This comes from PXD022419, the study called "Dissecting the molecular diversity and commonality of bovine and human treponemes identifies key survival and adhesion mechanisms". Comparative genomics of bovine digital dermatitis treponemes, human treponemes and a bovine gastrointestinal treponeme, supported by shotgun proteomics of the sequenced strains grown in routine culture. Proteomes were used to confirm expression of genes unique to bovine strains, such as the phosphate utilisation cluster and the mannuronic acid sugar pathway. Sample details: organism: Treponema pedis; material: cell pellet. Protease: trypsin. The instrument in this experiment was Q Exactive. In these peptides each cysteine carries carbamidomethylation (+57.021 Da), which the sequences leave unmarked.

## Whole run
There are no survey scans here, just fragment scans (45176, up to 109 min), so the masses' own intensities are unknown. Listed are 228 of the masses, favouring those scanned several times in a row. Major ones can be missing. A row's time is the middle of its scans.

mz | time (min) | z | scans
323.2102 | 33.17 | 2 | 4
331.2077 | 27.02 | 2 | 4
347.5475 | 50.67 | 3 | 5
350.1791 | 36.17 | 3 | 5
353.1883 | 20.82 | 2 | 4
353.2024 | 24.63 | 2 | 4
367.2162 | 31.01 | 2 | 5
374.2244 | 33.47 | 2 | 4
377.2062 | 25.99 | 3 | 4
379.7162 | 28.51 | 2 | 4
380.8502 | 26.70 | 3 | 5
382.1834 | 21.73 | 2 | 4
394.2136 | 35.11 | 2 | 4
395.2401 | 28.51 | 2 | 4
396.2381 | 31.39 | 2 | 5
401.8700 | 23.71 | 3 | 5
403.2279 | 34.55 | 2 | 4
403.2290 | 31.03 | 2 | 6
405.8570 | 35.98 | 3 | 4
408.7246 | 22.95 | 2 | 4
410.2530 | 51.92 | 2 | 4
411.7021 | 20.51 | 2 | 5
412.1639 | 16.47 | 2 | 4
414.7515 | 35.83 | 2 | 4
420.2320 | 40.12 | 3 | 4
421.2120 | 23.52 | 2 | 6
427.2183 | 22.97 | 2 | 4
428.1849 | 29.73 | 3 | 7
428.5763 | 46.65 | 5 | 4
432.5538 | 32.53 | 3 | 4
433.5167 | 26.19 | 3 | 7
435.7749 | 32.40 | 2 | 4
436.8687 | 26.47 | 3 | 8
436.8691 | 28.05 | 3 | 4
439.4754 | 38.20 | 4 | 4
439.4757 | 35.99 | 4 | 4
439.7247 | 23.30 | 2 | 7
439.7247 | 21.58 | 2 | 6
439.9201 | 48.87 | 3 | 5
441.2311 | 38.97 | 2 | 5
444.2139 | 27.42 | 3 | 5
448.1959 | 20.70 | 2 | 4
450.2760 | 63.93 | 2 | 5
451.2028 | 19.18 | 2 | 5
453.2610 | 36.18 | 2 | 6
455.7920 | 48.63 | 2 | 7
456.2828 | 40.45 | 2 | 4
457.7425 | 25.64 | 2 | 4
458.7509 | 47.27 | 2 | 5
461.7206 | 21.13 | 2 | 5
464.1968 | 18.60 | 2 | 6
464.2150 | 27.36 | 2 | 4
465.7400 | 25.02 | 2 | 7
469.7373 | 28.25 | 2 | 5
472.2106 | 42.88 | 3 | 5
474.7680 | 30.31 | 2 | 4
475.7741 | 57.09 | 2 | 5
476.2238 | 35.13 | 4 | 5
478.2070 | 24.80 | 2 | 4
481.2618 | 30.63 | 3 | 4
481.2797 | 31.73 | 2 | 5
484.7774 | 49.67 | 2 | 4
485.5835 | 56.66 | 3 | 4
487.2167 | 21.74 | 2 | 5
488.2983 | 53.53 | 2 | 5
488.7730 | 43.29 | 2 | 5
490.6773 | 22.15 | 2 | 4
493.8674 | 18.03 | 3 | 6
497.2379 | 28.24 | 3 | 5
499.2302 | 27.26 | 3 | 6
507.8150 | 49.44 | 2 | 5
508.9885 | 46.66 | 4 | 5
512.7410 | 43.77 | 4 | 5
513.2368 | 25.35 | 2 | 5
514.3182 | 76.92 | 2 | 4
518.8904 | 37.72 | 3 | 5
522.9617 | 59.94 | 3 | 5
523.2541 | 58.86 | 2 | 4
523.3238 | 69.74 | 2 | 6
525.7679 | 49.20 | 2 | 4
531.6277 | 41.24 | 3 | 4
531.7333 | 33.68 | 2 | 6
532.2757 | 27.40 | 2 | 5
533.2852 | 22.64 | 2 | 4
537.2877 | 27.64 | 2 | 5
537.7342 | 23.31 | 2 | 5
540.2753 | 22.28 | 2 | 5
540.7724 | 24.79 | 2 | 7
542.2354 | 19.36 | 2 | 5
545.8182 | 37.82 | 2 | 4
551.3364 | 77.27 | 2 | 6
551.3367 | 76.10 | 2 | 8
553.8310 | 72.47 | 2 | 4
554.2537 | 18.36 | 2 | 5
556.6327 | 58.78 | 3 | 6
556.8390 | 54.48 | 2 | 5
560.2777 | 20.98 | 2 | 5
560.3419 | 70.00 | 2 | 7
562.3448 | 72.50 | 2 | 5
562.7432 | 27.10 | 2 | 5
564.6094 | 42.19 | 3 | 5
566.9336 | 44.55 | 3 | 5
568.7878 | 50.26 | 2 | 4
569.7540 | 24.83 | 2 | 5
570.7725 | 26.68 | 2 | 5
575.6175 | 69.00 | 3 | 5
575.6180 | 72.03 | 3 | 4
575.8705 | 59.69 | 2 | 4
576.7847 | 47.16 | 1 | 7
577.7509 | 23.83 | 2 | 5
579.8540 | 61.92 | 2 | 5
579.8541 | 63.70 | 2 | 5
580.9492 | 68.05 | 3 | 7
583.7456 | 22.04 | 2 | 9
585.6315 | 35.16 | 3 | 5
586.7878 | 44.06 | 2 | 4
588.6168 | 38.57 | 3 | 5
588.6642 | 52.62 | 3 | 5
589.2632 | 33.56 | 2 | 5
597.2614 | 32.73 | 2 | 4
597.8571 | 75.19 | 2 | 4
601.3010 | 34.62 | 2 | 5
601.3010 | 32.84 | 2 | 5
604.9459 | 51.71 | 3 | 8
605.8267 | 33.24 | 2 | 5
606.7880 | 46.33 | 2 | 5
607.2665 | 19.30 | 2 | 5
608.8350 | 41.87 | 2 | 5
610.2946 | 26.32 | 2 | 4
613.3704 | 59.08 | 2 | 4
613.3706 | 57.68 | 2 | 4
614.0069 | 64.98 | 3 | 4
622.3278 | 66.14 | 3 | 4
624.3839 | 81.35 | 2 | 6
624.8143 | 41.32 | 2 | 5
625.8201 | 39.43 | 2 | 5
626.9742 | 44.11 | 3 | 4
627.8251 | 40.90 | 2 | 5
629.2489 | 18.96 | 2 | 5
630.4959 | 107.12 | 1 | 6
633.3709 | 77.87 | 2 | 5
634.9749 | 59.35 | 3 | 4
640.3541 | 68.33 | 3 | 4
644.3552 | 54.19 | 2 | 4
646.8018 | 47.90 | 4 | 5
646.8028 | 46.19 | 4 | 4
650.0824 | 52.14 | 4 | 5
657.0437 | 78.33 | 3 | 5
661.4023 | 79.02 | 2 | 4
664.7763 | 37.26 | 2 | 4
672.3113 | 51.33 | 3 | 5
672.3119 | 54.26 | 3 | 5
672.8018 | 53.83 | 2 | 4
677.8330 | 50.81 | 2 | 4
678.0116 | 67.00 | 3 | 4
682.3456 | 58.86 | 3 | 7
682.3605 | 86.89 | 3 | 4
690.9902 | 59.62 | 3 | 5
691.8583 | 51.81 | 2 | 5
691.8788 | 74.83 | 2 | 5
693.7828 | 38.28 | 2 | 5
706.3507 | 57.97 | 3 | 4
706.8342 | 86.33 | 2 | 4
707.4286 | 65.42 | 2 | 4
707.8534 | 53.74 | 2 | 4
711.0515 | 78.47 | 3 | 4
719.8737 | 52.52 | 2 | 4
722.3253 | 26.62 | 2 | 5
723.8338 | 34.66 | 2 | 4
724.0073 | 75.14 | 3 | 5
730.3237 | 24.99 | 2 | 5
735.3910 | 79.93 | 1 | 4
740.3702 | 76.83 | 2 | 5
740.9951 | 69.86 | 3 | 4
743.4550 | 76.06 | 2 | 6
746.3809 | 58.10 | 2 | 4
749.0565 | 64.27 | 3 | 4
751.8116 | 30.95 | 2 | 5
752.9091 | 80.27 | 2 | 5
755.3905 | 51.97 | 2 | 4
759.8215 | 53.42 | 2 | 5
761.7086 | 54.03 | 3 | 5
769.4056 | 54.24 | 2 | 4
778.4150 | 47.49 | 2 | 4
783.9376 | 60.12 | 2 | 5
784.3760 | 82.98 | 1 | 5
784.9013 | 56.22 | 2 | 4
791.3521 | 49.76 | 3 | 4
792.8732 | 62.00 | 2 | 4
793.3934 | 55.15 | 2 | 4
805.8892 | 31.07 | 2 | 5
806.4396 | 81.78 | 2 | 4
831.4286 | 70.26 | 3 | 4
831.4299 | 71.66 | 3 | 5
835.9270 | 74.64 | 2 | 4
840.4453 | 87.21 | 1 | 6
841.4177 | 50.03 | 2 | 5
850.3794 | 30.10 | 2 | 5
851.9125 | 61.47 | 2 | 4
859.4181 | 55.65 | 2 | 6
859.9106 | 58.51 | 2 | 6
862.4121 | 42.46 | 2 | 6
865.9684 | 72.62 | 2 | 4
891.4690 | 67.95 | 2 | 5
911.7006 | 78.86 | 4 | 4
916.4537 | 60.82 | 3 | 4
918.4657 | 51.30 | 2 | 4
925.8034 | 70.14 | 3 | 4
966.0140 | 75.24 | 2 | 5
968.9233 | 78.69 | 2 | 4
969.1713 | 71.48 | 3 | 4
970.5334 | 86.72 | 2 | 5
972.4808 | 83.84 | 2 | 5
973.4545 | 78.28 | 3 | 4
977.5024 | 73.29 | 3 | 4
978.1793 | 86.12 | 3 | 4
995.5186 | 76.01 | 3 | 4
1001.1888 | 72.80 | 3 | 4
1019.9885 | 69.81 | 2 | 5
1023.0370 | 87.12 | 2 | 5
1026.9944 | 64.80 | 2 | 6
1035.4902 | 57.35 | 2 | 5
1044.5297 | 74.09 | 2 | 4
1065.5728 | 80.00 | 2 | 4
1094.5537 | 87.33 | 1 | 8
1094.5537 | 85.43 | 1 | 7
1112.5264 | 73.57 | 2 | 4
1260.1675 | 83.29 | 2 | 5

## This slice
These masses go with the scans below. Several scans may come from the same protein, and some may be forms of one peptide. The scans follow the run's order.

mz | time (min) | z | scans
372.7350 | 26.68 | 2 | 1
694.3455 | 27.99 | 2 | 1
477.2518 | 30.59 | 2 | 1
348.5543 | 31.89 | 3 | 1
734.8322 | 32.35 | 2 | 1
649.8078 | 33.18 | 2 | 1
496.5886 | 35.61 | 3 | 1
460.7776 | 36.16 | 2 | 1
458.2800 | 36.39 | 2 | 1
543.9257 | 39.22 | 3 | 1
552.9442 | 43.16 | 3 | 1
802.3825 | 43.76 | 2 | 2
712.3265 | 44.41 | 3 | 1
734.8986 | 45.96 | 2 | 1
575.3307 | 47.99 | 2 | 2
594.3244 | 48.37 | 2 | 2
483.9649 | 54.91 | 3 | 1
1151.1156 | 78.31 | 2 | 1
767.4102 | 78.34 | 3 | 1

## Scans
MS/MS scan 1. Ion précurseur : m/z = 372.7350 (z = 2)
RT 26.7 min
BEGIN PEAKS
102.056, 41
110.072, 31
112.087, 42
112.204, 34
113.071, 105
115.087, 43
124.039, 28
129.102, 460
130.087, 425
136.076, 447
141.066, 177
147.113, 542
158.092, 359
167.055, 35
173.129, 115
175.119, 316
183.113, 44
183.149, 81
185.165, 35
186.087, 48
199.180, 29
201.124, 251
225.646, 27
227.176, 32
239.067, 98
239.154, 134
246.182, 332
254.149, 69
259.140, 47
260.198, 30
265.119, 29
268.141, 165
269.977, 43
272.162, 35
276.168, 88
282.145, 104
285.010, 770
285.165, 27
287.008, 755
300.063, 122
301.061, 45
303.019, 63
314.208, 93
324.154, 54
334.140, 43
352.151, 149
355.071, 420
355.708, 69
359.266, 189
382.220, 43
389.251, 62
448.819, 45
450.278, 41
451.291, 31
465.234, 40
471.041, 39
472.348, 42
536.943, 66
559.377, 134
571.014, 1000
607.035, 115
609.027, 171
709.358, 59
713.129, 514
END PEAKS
Sequence: NASLLVK
Confidence: 95%
Fragment assignments: y1-H2O 129.102, y1-NH3 130.087, y1 147.113, a2 158.092, b2 186.087, y2 246.182, int(ASL-H2O) 254.149, int(ASL) 272.162, int(SLL) 314.208, y3 359.266, y4 472.348, y5 559.377

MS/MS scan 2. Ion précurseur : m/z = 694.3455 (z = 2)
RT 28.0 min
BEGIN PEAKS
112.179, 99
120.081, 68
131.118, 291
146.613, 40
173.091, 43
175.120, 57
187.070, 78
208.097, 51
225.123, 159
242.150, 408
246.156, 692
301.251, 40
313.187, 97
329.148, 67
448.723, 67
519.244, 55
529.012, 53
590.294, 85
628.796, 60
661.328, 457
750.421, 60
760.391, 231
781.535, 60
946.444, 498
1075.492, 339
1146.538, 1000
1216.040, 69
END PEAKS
Sequence: IQAEGEVAAASDAR
Confidence: 99%
Fragment assignments: y1 175.120, int(EG) 187.070, b2-NH3 225.123, b2 242.150, y2 246.156, b3 313.187, int(QAE) 329.148, y5 519.244, y6 590.294, y13-H2O(2+) 628.796, y7 661.328, y8 760.391, y10 946.444, y11 1075.492, y12 1146.538

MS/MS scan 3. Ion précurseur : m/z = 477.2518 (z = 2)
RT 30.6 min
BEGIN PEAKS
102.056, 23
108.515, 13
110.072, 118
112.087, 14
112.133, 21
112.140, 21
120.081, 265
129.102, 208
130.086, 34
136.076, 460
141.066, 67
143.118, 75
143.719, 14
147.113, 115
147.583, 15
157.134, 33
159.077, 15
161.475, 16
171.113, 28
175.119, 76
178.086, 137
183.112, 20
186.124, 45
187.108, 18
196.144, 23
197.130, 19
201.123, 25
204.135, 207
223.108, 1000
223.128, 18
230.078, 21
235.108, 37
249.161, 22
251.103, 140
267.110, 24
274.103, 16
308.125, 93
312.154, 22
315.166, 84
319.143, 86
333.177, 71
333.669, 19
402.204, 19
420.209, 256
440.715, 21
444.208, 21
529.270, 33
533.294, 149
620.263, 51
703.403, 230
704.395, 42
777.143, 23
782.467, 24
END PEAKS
Sequence: SYGIISEGK
Confidence: 99%
Fragment assignments: imm E 102.056, y1-H2O 129.102, y1-NH3 130.086, imm Y 136.076, int(GI-CO) 143.118, y1 147.113, int(GI) 171.113, int(IS-H2O) 183.112, y2-H2O 186.124, y2-NH3 187.108, int(IS) 201.123, y2 204.135, a2 223.108, b2 251.103, int(SEG) 274.103, b3 308.125, y3-H2O 315.166, y3 333.177, y4 420.209, y5 533.294, y7 703.403

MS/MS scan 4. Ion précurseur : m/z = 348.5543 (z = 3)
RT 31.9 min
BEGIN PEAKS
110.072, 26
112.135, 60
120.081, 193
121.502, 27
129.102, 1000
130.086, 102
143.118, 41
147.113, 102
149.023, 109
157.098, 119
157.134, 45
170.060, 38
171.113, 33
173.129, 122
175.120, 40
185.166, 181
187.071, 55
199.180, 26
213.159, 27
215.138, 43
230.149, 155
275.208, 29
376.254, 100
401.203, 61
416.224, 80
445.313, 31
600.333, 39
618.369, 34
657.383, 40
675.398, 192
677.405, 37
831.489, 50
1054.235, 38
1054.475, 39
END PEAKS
Sequence: VLGVGEITKK
Confidence: 95%
Fragment assignments: y1-H2O 129.102, y1-NH3 130.086, y1 147.113, a2 185.166, b2 213.159, y2 275.208, y3 376.254, int(GEIT) 401.203, y6-H2O 657.383, y6 675.398, y8 831.489

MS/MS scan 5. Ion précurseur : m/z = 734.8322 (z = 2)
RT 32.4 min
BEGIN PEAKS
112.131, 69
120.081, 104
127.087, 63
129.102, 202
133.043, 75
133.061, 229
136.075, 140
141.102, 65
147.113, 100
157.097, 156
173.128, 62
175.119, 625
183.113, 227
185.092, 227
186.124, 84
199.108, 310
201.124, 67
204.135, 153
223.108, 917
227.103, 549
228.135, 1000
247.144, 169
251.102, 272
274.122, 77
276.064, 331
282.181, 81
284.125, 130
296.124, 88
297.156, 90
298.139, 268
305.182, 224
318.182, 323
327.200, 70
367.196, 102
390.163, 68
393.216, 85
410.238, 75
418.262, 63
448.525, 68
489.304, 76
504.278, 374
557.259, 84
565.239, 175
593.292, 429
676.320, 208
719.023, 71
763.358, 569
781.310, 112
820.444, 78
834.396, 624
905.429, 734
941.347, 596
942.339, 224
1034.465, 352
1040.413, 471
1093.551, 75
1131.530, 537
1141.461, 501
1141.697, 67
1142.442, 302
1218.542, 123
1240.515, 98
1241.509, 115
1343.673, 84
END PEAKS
Sequence: SYSPEAASGDLTDR
Confidence: 99%
Fragment assignments: imm Y 136.075, y1 175.119, a2 223.108, b2 251.102, int(PEA) 298.139, y4 504.278, y11-H2O(2+) 557.259, y6 676.320, y7 763.358, y8 834.396, y9 905.429, y10 1034.465, y11 1131.530, y12 1218.542

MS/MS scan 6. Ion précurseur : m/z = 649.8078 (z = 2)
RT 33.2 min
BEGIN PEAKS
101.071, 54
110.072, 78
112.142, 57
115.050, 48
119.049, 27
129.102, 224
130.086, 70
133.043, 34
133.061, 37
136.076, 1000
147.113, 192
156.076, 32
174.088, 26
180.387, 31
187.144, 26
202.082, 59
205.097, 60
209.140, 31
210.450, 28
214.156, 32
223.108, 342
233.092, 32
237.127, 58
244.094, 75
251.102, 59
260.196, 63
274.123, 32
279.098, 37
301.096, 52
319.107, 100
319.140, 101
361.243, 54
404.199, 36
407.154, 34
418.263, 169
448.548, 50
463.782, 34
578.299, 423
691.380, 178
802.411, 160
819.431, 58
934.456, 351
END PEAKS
Sequence: GGSYDQICGTIK
Confidence: 99%
Fragment assignments: imm Q 101.071, b2 115.050, y1-H2O 129.102, y1-NH3 130.086, imm C(cam) 133.043, imm Y 136.076, y1 147.113, a3 174.088, b3 202.082, int(SY-CO) 223.108, int(SY-H2O) 233.092, int(DQ) 244.094, int(SY) 251.102, y2 260.196, int(IC) 274.123, int(YD) 279.098, int(CGT-H2O) 301.096, int(CGT) 319.107, y3 361.243, int(YDQ) 407.154, y4 418.263, y5 578.299, y6 691.380, y7-NH3 802.411, y7 819.431, y8 934.456

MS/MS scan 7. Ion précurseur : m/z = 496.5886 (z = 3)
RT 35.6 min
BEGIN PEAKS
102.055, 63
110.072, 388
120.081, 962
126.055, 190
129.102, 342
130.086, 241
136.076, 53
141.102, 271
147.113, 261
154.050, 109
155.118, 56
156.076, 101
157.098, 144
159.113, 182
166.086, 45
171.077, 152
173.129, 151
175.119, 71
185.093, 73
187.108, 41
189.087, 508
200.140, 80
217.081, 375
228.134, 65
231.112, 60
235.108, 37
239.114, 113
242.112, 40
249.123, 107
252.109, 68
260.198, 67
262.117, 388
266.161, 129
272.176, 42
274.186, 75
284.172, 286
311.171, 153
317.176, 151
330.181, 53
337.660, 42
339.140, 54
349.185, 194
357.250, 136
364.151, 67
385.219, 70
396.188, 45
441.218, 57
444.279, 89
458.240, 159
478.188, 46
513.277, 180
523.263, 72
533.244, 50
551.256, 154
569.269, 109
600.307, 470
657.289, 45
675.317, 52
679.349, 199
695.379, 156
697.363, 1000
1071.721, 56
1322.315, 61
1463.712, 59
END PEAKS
Sequence: SEFNLTVPSGATHK
Confidence: 99%
Fragment assignments: imm E 102.055, imm H 110.072, imm F 120.081, y1-H2O 129.102, y1-NH3 130.086, y1 147.113, int(PS-CO) 157.098, int(PS) 185.093, a2 189.087, int(NL-CO) 200.140, b2 217.081, int(NL) 228.134, int(TH) 239.114, int(PSG) 242.112, int(FN) 262.117, y2-H2O 266.161, y2 284.172, y7(2+) 349.185, b3 364.151, y3 385.219, b4 478.188, y5 513.277, int(PSGATH) 551.256, y6 600.307, y7-H2O 679.349, y7 697.363

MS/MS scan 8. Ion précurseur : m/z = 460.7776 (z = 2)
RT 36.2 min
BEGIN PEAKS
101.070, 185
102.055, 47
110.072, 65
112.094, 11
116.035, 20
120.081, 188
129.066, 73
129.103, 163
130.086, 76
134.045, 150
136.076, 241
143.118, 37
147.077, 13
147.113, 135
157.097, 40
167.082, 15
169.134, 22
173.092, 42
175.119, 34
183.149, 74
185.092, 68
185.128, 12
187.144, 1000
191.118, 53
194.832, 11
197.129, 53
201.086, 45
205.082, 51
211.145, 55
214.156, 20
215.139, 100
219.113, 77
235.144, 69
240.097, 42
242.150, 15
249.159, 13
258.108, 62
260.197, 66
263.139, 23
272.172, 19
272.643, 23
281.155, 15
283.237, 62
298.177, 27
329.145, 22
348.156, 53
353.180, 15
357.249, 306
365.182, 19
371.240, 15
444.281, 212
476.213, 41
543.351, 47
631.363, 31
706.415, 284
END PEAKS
Sequence: TIYVSPLK
Confidence: 99%
Fragment assignments: y1-H2O 129.103, y1-NH3 130.086, imm Y 136.076, y1 147.113, int(SP-CO) 157.097, int(SP-H2O) 167.082, int(PL-CO) 183.149, int(SP) 185.092, a2 187.144, b2-H2O 197.129, int(PL) 211.145, b2 215.139, int(YV-CO) 235.144, y2 260.197, int(YV) 263.139, int(SPL) 298.177, y3 357.249, y4 444.281, y5 543.351, y6 706.415

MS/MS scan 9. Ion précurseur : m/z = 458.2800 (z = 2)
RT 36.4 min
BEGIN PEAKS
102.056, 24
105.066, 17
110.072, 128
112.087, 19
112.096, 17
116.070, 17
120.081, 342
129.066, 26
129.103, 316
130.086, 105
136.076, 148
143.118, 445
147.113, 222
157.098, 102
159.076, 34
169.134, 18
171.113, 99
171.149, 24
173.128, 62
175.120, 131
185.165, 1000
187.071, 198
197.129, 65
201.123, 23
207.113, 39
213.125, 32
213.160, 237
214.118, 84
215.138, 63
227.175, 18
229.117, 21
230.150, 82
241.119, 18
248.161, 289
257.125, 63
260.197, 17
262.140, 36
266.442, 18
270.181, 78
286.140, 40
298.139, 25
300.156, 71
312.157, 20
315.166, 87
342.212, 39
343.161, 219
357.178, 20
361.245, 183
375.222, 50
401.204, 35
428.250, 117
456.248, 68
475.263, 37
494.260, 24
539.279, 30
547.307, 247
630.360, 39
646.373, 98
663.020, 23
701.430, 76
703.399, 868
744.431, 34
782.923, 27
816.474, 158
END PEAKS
Relative to scan 4, this peptide measures about 128.10 Da lighter. The peaks in common include that scan's b2 and y1. Shifted by that mass: scan 4's y3 to 248.161 (y2 here), y6 to 547.307 (y5 here), y8 to 703.399 (y7 here).
Sequence: VLGVGEITK
Confidence: 99%
Fragment assignments: imm E 102.056, y1-H2O 129.103, y1-NH3 130.086, int(LG-CO) 143.118, y1 147.113, int(GV) 157.098, int(GE-CO) 159.076, int(LG) 171.113, a2 185.165, int(GE) 187.071, int(IT-H2O) 197.129, b2 213.160, int(GVG) 214.118, int(IT) 215.138, y2-H2O 230.150, y2 248.161, b3 270.181, int(VGE) 286.140, int(GEI) 300.156, int(GVGE) 343.161, y3 361.245, int(GEIT) 401.204, y5 547.307, y6 646.373, y7 703.399

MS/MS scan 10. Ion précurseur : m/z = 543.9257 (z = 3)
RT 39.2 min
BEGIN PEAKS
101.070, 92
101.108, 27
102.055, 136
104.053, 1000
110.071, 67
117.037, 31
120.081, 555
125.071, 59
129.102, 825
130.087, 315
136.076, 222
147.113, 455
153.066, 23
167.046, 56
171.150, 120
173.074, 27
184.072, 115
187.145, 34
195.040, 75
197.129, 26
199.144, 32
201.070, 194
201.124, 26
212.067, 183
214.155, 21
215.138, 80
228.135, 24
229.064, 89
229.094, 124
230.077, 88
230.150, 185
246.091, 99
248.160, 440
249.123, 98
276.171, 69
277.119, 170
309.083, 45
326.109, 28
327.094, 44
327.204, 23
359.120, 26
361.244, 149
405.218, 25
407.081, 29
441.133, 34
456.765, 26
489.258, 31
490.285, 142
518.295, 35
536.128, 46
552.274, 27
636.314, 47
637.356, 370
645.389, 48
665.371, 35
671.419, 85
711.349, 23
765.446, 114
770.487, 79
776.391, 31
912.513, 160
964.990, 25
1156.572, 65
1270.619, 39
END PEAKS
Sequence: MNNNDEFKFEITK
Confidence: 99%
Fragment assignments: imm K 101.108, imm E 102.055, imm M 104.053, imm F 120.081, y1-H2O 129.102, y1-NH3 130.087, y1 147.113, int(IT-CO) 187.145, int(IT-H2O) 197.129, int(IT) 215.138, b2-NH3 229.064, int(NN) 229.094, int(ND) 230.077, y2-H2O 230.150, b2 246.091, y2 248.160, int(EF-CO) 249.123, int(FK) 276.171, int(EF) 277.119, int(NDE) 359.120, y3 361.244, y7(2+) 456.765, y4 490.285, int(KFEI) 518.295, y5 637.356, y6 765.446, y7 912.513, y9 1156.572, y10 1270.619

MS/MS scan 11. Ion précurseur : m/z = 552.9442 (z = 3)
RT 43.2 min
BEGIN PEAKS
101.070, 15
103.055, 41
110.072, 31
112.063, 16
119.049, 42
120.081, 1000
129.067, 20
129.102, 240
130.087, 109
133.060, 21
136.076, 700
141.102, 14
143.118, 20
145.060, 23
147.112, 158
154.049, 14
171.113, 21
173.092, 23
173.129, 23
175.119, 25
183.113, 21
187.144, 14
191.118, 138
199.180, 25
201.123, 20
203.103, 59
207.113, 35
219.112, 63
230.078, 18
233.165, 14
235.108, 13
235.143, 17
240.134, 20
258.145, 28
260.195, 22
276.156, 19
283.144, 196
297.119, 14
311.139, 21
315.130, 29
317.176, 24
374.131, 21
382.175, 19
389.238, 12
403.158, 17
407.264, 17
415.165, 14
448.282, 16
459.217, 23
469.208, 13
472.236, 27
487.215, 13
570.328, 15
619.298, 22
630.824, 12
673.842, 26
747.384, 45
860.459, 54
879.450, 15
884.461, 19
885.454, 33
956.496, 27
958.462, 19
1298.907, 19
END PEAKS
Sequence: YFSGGDGIIKDDIEK
Confidence: 99%
Fragment assignments: imm F 120.081, y1-H2O 129.102, y1-NH3 130.087, imm Y 136.076, int(GI-CO) 143.118, int(SG) 145.060, y1 147.112, int(GI) 171.113, int(FS-CO) 207.113, int(GGD) 230.078, int(FS) 235.108, y2-H2O 258.145, y2 276.156, a2 283.144, b2 311.139, y3 389.238, int(IKDD) 472.236, y5 619.298, y13(2+) 673.842, y6 747.384, y7 860.459

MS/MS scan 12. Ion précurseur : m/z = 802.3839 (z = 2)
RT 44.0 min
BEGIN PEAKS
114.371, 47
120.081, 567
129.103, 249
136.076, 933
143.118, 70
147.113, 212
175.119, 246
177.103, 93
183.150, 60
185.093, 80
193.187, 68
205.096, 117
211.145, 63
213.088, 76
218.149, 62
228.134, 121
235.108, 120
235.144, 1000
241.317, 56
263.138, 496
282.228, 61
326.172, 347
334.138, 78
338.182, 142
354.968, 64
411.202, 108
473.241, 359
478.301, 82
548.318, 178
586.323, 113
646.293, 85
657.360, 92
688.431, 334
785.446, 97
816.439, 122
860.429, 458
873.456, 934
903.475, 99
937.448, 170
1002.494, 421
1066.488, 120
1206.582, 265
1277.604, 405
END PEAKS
Sequence: VYAGFEGGQM[Oxidation]PLYR
Confidence: 90%
Fragment assignments: imm F 120.081, imm Y 136.076, y1 175.119, a2 235.144, b2 263.138, int(GFE) 334.138, y2 338.182, y4 548.318, y7-CH4SO 816.439, y8-CH4SO 873.456, y8 937.448, y9-CH4SO 1002.494, y9 1066.488, y11-CH4SO 1206.582

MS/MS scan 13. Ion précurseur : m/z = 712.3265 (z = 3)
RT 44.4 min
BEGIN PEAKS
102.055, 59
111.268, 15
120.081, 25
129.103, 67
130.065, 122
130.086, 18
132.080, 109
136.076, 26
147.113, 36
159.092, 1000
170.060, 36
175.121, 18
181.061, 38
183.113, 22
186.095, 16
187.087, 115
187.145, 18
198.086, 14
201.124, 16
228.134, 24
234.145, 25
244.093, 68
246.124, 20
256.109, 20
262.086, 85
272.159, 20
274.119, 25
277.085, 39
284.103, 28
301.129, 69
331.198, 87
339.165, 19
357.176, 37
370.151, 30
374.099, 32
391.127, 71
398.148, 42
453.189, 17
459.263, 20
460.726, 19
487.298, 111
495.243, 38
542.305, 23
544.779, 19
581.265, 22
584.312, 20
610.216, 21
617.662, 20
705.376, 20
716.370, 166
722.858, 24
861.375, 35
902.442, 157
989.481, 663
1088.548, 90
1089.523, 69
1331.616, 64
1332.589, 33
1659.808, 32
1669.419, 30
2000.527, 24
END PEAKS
Sequence: GGWNM[Oxidation]ELNEVSWNDRPSK
Confidence: 99%
Fragment assignments: imm E 102.055, y1-H2O 129.103, y1-NH3 130.086, y1 147.113, imm W 159.092, int(LN) 228.134, y2 234.145, int(NE) 244.093, int(SW-CO) 246.124, int(SW-H2O) 256.109, int(NM[Oxidation]) 262.086, int(SW) 274.119, int(M[Oxidation]E) 277.085, b3 301.129, y3 331.198, int(ELN-H2O) 339.165, int(ELN) 357.176, int(NM[Oxidation]E) 391.127, b4-NH3 398.148, y4 487.298, y8(2+) 495.243, y9(2+) 544.779, y5-H2O 584.312, y6 716.370, y12(2+) 722.858, y7 902.442, y8 989.481, y9 1088.548

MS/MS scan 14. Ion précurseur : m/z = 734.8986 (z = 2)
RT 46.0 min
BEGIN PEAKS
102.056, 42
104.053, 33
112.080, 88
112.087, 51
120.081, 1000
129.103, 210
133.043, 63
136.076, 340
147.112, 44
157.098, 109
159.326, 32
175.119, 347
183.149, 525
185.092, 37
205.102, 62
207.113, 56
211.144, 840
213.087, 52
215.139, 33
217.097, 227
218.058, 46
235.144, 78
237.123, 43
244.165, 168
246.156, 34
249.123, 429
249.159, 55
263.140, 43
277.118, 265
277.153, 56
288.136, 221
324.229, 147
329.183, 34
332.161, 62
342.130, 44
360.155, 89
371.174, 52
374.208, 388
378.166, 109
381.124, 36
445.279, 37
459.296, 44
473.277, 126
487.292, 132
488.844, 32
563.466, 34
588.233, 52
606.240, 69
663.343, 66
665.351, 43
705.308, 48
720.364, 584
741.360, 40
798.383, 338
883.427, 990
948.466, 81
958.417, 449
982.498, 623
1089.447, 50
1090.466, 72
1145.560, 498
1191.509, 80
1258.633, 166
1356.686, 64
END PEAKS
Sequence: IPLYVYGGGSSVTR
Confidence: 99%
Fragment assignments: imm R-NH3 112.087, imm Y 136.076, y1 175.119, a2 183.149, b2 211.144, int(YV-CO) 235.144, int(LY-CO) 249.159, int(YV) 263.140, int(LY) 277.153, b3 324.229, int(PLY) 374.208, a4 459.296, int(PLYV) 473.277, b4 487.292, y7 663.343, y8 720.364, y9 883.427, y10 982.498, y11 1145.560, y12 1258.633

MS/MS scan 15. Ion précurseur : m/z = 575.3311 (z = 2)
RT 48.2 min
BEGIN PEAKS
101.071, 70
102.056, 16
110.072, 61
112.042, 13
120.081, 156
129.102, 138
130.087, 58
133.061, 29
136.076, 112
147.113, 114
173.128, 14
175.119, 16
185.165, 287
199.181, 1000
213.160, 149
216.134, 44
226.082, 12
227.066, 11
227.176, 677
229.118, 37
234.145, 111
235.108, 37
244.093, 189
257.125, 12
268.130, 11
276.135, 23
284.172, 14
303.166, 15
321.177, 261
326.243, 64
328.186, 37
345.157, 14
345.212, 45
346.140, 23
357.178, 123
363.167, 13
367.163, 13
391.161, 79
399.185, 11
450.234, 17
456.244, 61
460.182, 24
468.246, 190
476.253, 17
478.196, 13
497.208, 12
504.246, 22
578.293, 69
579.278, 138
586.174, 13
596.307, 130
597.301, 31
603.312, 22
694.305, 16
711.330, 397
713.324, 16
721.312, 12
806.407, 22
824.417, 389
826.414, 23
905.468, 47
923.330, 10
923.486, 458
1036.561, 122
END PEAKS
Sequence: unidentified

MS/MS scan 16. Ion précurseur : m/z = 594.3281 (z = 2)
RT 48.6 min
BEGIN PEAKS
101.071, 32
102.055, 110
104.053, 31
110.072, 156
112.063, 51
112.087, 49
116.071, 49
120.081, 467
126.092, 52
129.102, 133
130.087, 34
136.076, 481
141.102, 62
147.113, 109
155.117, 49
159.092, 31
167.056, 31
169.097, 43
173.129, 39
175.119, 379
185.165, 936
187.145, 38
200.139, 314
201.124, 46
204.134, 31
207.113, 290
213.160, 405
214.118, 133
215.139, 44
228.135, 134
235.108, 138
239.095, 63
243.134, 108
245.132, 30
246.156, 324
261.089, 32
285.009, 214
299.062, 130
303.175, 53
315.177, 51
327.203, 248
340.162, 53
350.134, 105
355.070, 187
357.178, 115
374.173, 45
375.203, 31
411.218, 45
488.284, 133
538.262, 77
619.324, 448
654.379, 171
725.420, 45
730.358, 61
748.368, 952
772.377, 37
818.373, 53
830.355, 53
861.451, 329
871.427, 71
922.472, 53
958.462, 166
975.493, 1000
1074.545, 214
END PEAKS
Sequence: IVNIEMLEAR
Confidence: 99%
Fragment assignments: imm E 102.055, imm M 104.053, imm R-NH3 112.087, y1 175.119, a2 185.165, int(NI-CO) 200.139, b2 213.160, int(VN) 214.118, int(IE-CO) 215.139, int(NI) 228.135, int(IE) 243.134, int(ML) 245.132, y2 246.156, int(EM) 261.089, b3 327.203, int(NIE) 357.178, int(IEM) 374.173, y3 375.203, y4 488.284, y5 619.324, y6-H2O 730.358, y6 748.368, y7 861.451, y8-NH3 958.462, y8 975.493

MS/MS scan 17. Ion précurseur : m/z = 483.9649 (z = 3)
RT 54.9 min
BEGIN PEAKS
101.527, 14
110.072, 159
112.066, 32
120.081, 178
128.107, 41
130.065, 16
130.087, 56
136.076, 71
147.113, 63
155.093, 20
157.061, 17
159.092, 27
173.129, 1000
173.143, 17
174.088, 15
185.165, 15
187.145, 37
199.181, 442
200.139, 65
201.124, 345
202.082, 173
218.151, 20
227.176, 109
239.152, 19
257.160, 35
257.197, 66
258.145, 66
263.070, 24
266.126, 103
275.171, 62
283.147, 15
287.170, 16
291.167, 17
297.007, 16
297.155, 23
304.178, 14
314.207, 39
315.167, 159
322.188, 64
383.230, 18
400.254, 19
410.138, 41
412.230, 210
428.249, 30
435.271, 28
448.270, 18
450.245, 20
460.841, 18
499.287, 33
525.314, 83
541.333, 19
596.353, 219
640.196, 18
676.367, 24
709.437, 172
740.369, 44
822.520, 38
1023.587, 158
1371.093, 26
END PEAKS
Sequence: SLLISNLLAIHQK
Confidence: 99%
Fragment assignments: imm H 110.072, y1-NH3 130.087, y1 147.113, a2 173.129, int(SN-CO) 174.088, int(LL-CO) 199.181, b2 201.124, int(SN) 202.082, int(LL) 227.176, y2-H2O 257.160, y2-NH3 258.145, int(HQ) 266.126, y2 275.171, int(ISN-H2O) 297.155, b3 314.207, int(ISN) 315.167, int(AIH) 322.188, y3 412.230, int(LISN) 428.249, int(LAIH) 435.271, int(AIHQ) 450.245, y4 525.314, y5 596.353, y6 709.437, y7 822.520, y9 1023.587

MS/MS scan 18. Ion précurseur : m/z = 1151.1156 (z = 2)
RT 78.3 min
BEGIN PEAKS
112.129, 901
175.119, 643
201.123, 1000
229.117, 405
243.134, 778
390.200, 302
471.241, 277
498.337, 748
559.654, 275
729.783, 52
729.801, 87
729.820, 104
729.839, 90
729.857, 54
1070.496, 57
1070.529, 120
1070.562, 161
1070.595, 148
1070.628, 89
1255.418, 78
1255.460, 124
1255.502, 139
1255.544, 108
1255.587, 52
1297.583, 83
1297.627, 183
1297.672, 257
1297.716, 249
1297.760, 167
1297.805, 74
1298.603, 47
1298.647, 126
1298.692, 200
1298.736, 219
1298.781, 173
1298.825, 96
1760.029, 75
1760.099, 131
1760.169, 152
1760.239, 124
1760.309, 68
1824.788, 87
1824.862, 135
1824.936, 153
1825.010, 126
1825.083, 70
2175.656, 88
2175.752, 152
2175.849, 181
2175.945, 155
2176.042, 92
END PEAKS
Sequence: DILEFANTVNLNSIEEPILR selected as M+1
Confidence: 75%
Other contenders: none of these (confidence 25%)
Fragment assignments: y1 175.119, a2 201.123, b2 229.117, int(LEF) 390.200, b4 471.241, y4 498.337, y9 1070.595, y11 1297.716

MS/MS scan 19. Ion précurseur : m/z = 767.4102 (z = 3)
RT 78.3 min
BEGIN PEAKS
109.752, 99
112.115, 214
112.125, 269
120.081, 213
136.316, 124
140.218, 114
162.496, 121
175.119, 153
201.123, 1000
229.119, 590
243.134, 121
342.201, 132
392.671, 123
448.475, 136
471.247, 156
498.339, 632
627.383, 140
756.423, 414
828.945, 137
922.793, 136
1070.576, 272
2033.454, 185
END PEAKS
Sequence: DILEFANTVNLNSIEEPILR
Confidence: 90%
Fragment assignments: imm F 120.081, y1 175.119, a2 201.123, b2 229.119, int(LE) 243.134, b3 342.201, b4 471.247, y4 498.339, y5 627.383, y6 756.423, y9 1070.576

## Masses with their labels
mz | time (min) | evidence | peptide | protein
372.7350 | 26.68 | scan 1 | NASLLVK | rplO
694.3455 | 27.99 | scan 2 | IQAEGEVAAASDAR | UPF0597 protein TPE_1429 (S6A8J2)
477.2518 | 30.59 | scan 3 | SYGIISEGK | Transcriptional coactivator p15 (PC4) C-terminal domain-containing protein (S5ZZC1)
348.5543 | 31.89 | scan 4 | VLGVGEITKK | rplO
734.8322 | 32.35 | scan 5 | SYSPEAASGDLTDR | UPF0597 protein TPE_1429 (S6A8J2)
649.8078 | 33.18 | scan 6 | GGSYDQICGTIK | UPF0597 protein TPE_1429 (S6A8J2)
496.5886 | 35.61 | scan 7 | SEFNLTVPSGATHK | rplO
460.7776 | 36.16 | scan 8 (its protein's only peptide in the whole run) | TIYVSPLK | Histidine phosphatase family protein (A0AA87NUF1) (rests on one peptide)
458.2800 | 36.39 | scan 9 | VLGVGEITK | rplO
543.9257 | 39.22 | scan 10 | MNNNDEFKFEITK | Transcriptional coactivator p15 (PC4) C-terminal domain-containing protein (S5ZZC1)
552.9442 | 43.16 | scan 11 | YFSGGDGIIKDDIEK | UPF0597 protein TPE_1429 (S6A8J2)
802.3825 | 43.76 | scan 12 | VYAGFEGGQM[Oxidation]PLYR | rplO
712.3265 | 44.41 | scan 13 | GGWNM[Oxidation]ELNEVSWNDRPSK | Transcriptional coactivator p15 (PC4) C-terminal domain-containing protein (S5ZZC1)
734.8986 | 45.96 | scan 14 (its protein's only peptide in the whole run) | IPLYVYGGGSSVTR | FAD-binding PCMH-type domain-containing protein (A0AA87NL15) (rests on one peptide)
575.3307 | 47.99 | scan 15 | unlabelled | -
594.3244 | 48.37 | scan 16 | IVNIEMLEAR | rplO
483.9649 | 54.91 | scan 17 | SLLISNLLAIHQK | UPF0597 protein TPE_1429 (S6A8J2)
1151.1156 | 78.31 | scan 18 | DILEFANTVNLNSIEEPILR selected as M+1 (uncertain) | UPF0597 protein TPE_1429 (S6A8J2), if the peptide is right
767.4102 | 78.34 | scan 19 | DILEFANTVNLNSIEEPILR | UPF0597 protein TPE_1429 (S6A8J2)

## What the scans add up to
- Scans 1, 4, 7, 9, 12 and 16: 6 peptides of Large ribosomal subunit protein uL15 (rplO, S6A256, Treponema pedis). These scans cover residues 2-15, 46-59, 77-86 and 106-122 of its 150 residues.
- Scans 2, 5, 6, 11, 17 and 19: 6 peptides of UPF0597 protein TPE_1429 (TPE_1429, S6A8J2, Treponema pedis). These scans cover residues 164-177, 184-203, 243-256, 298-310, 338-349 and 390-404 of its 431 residues. Scan 18 may belong here too.
- Scans 3, 10 and 13: 3 peptides of Transcriptional coactivator p15 (PC4) C-terminal domain-containing protein (TPE_1082, S5ZZC1, Treponema pedis). These scans cover residues 1-40 of its 76 residues.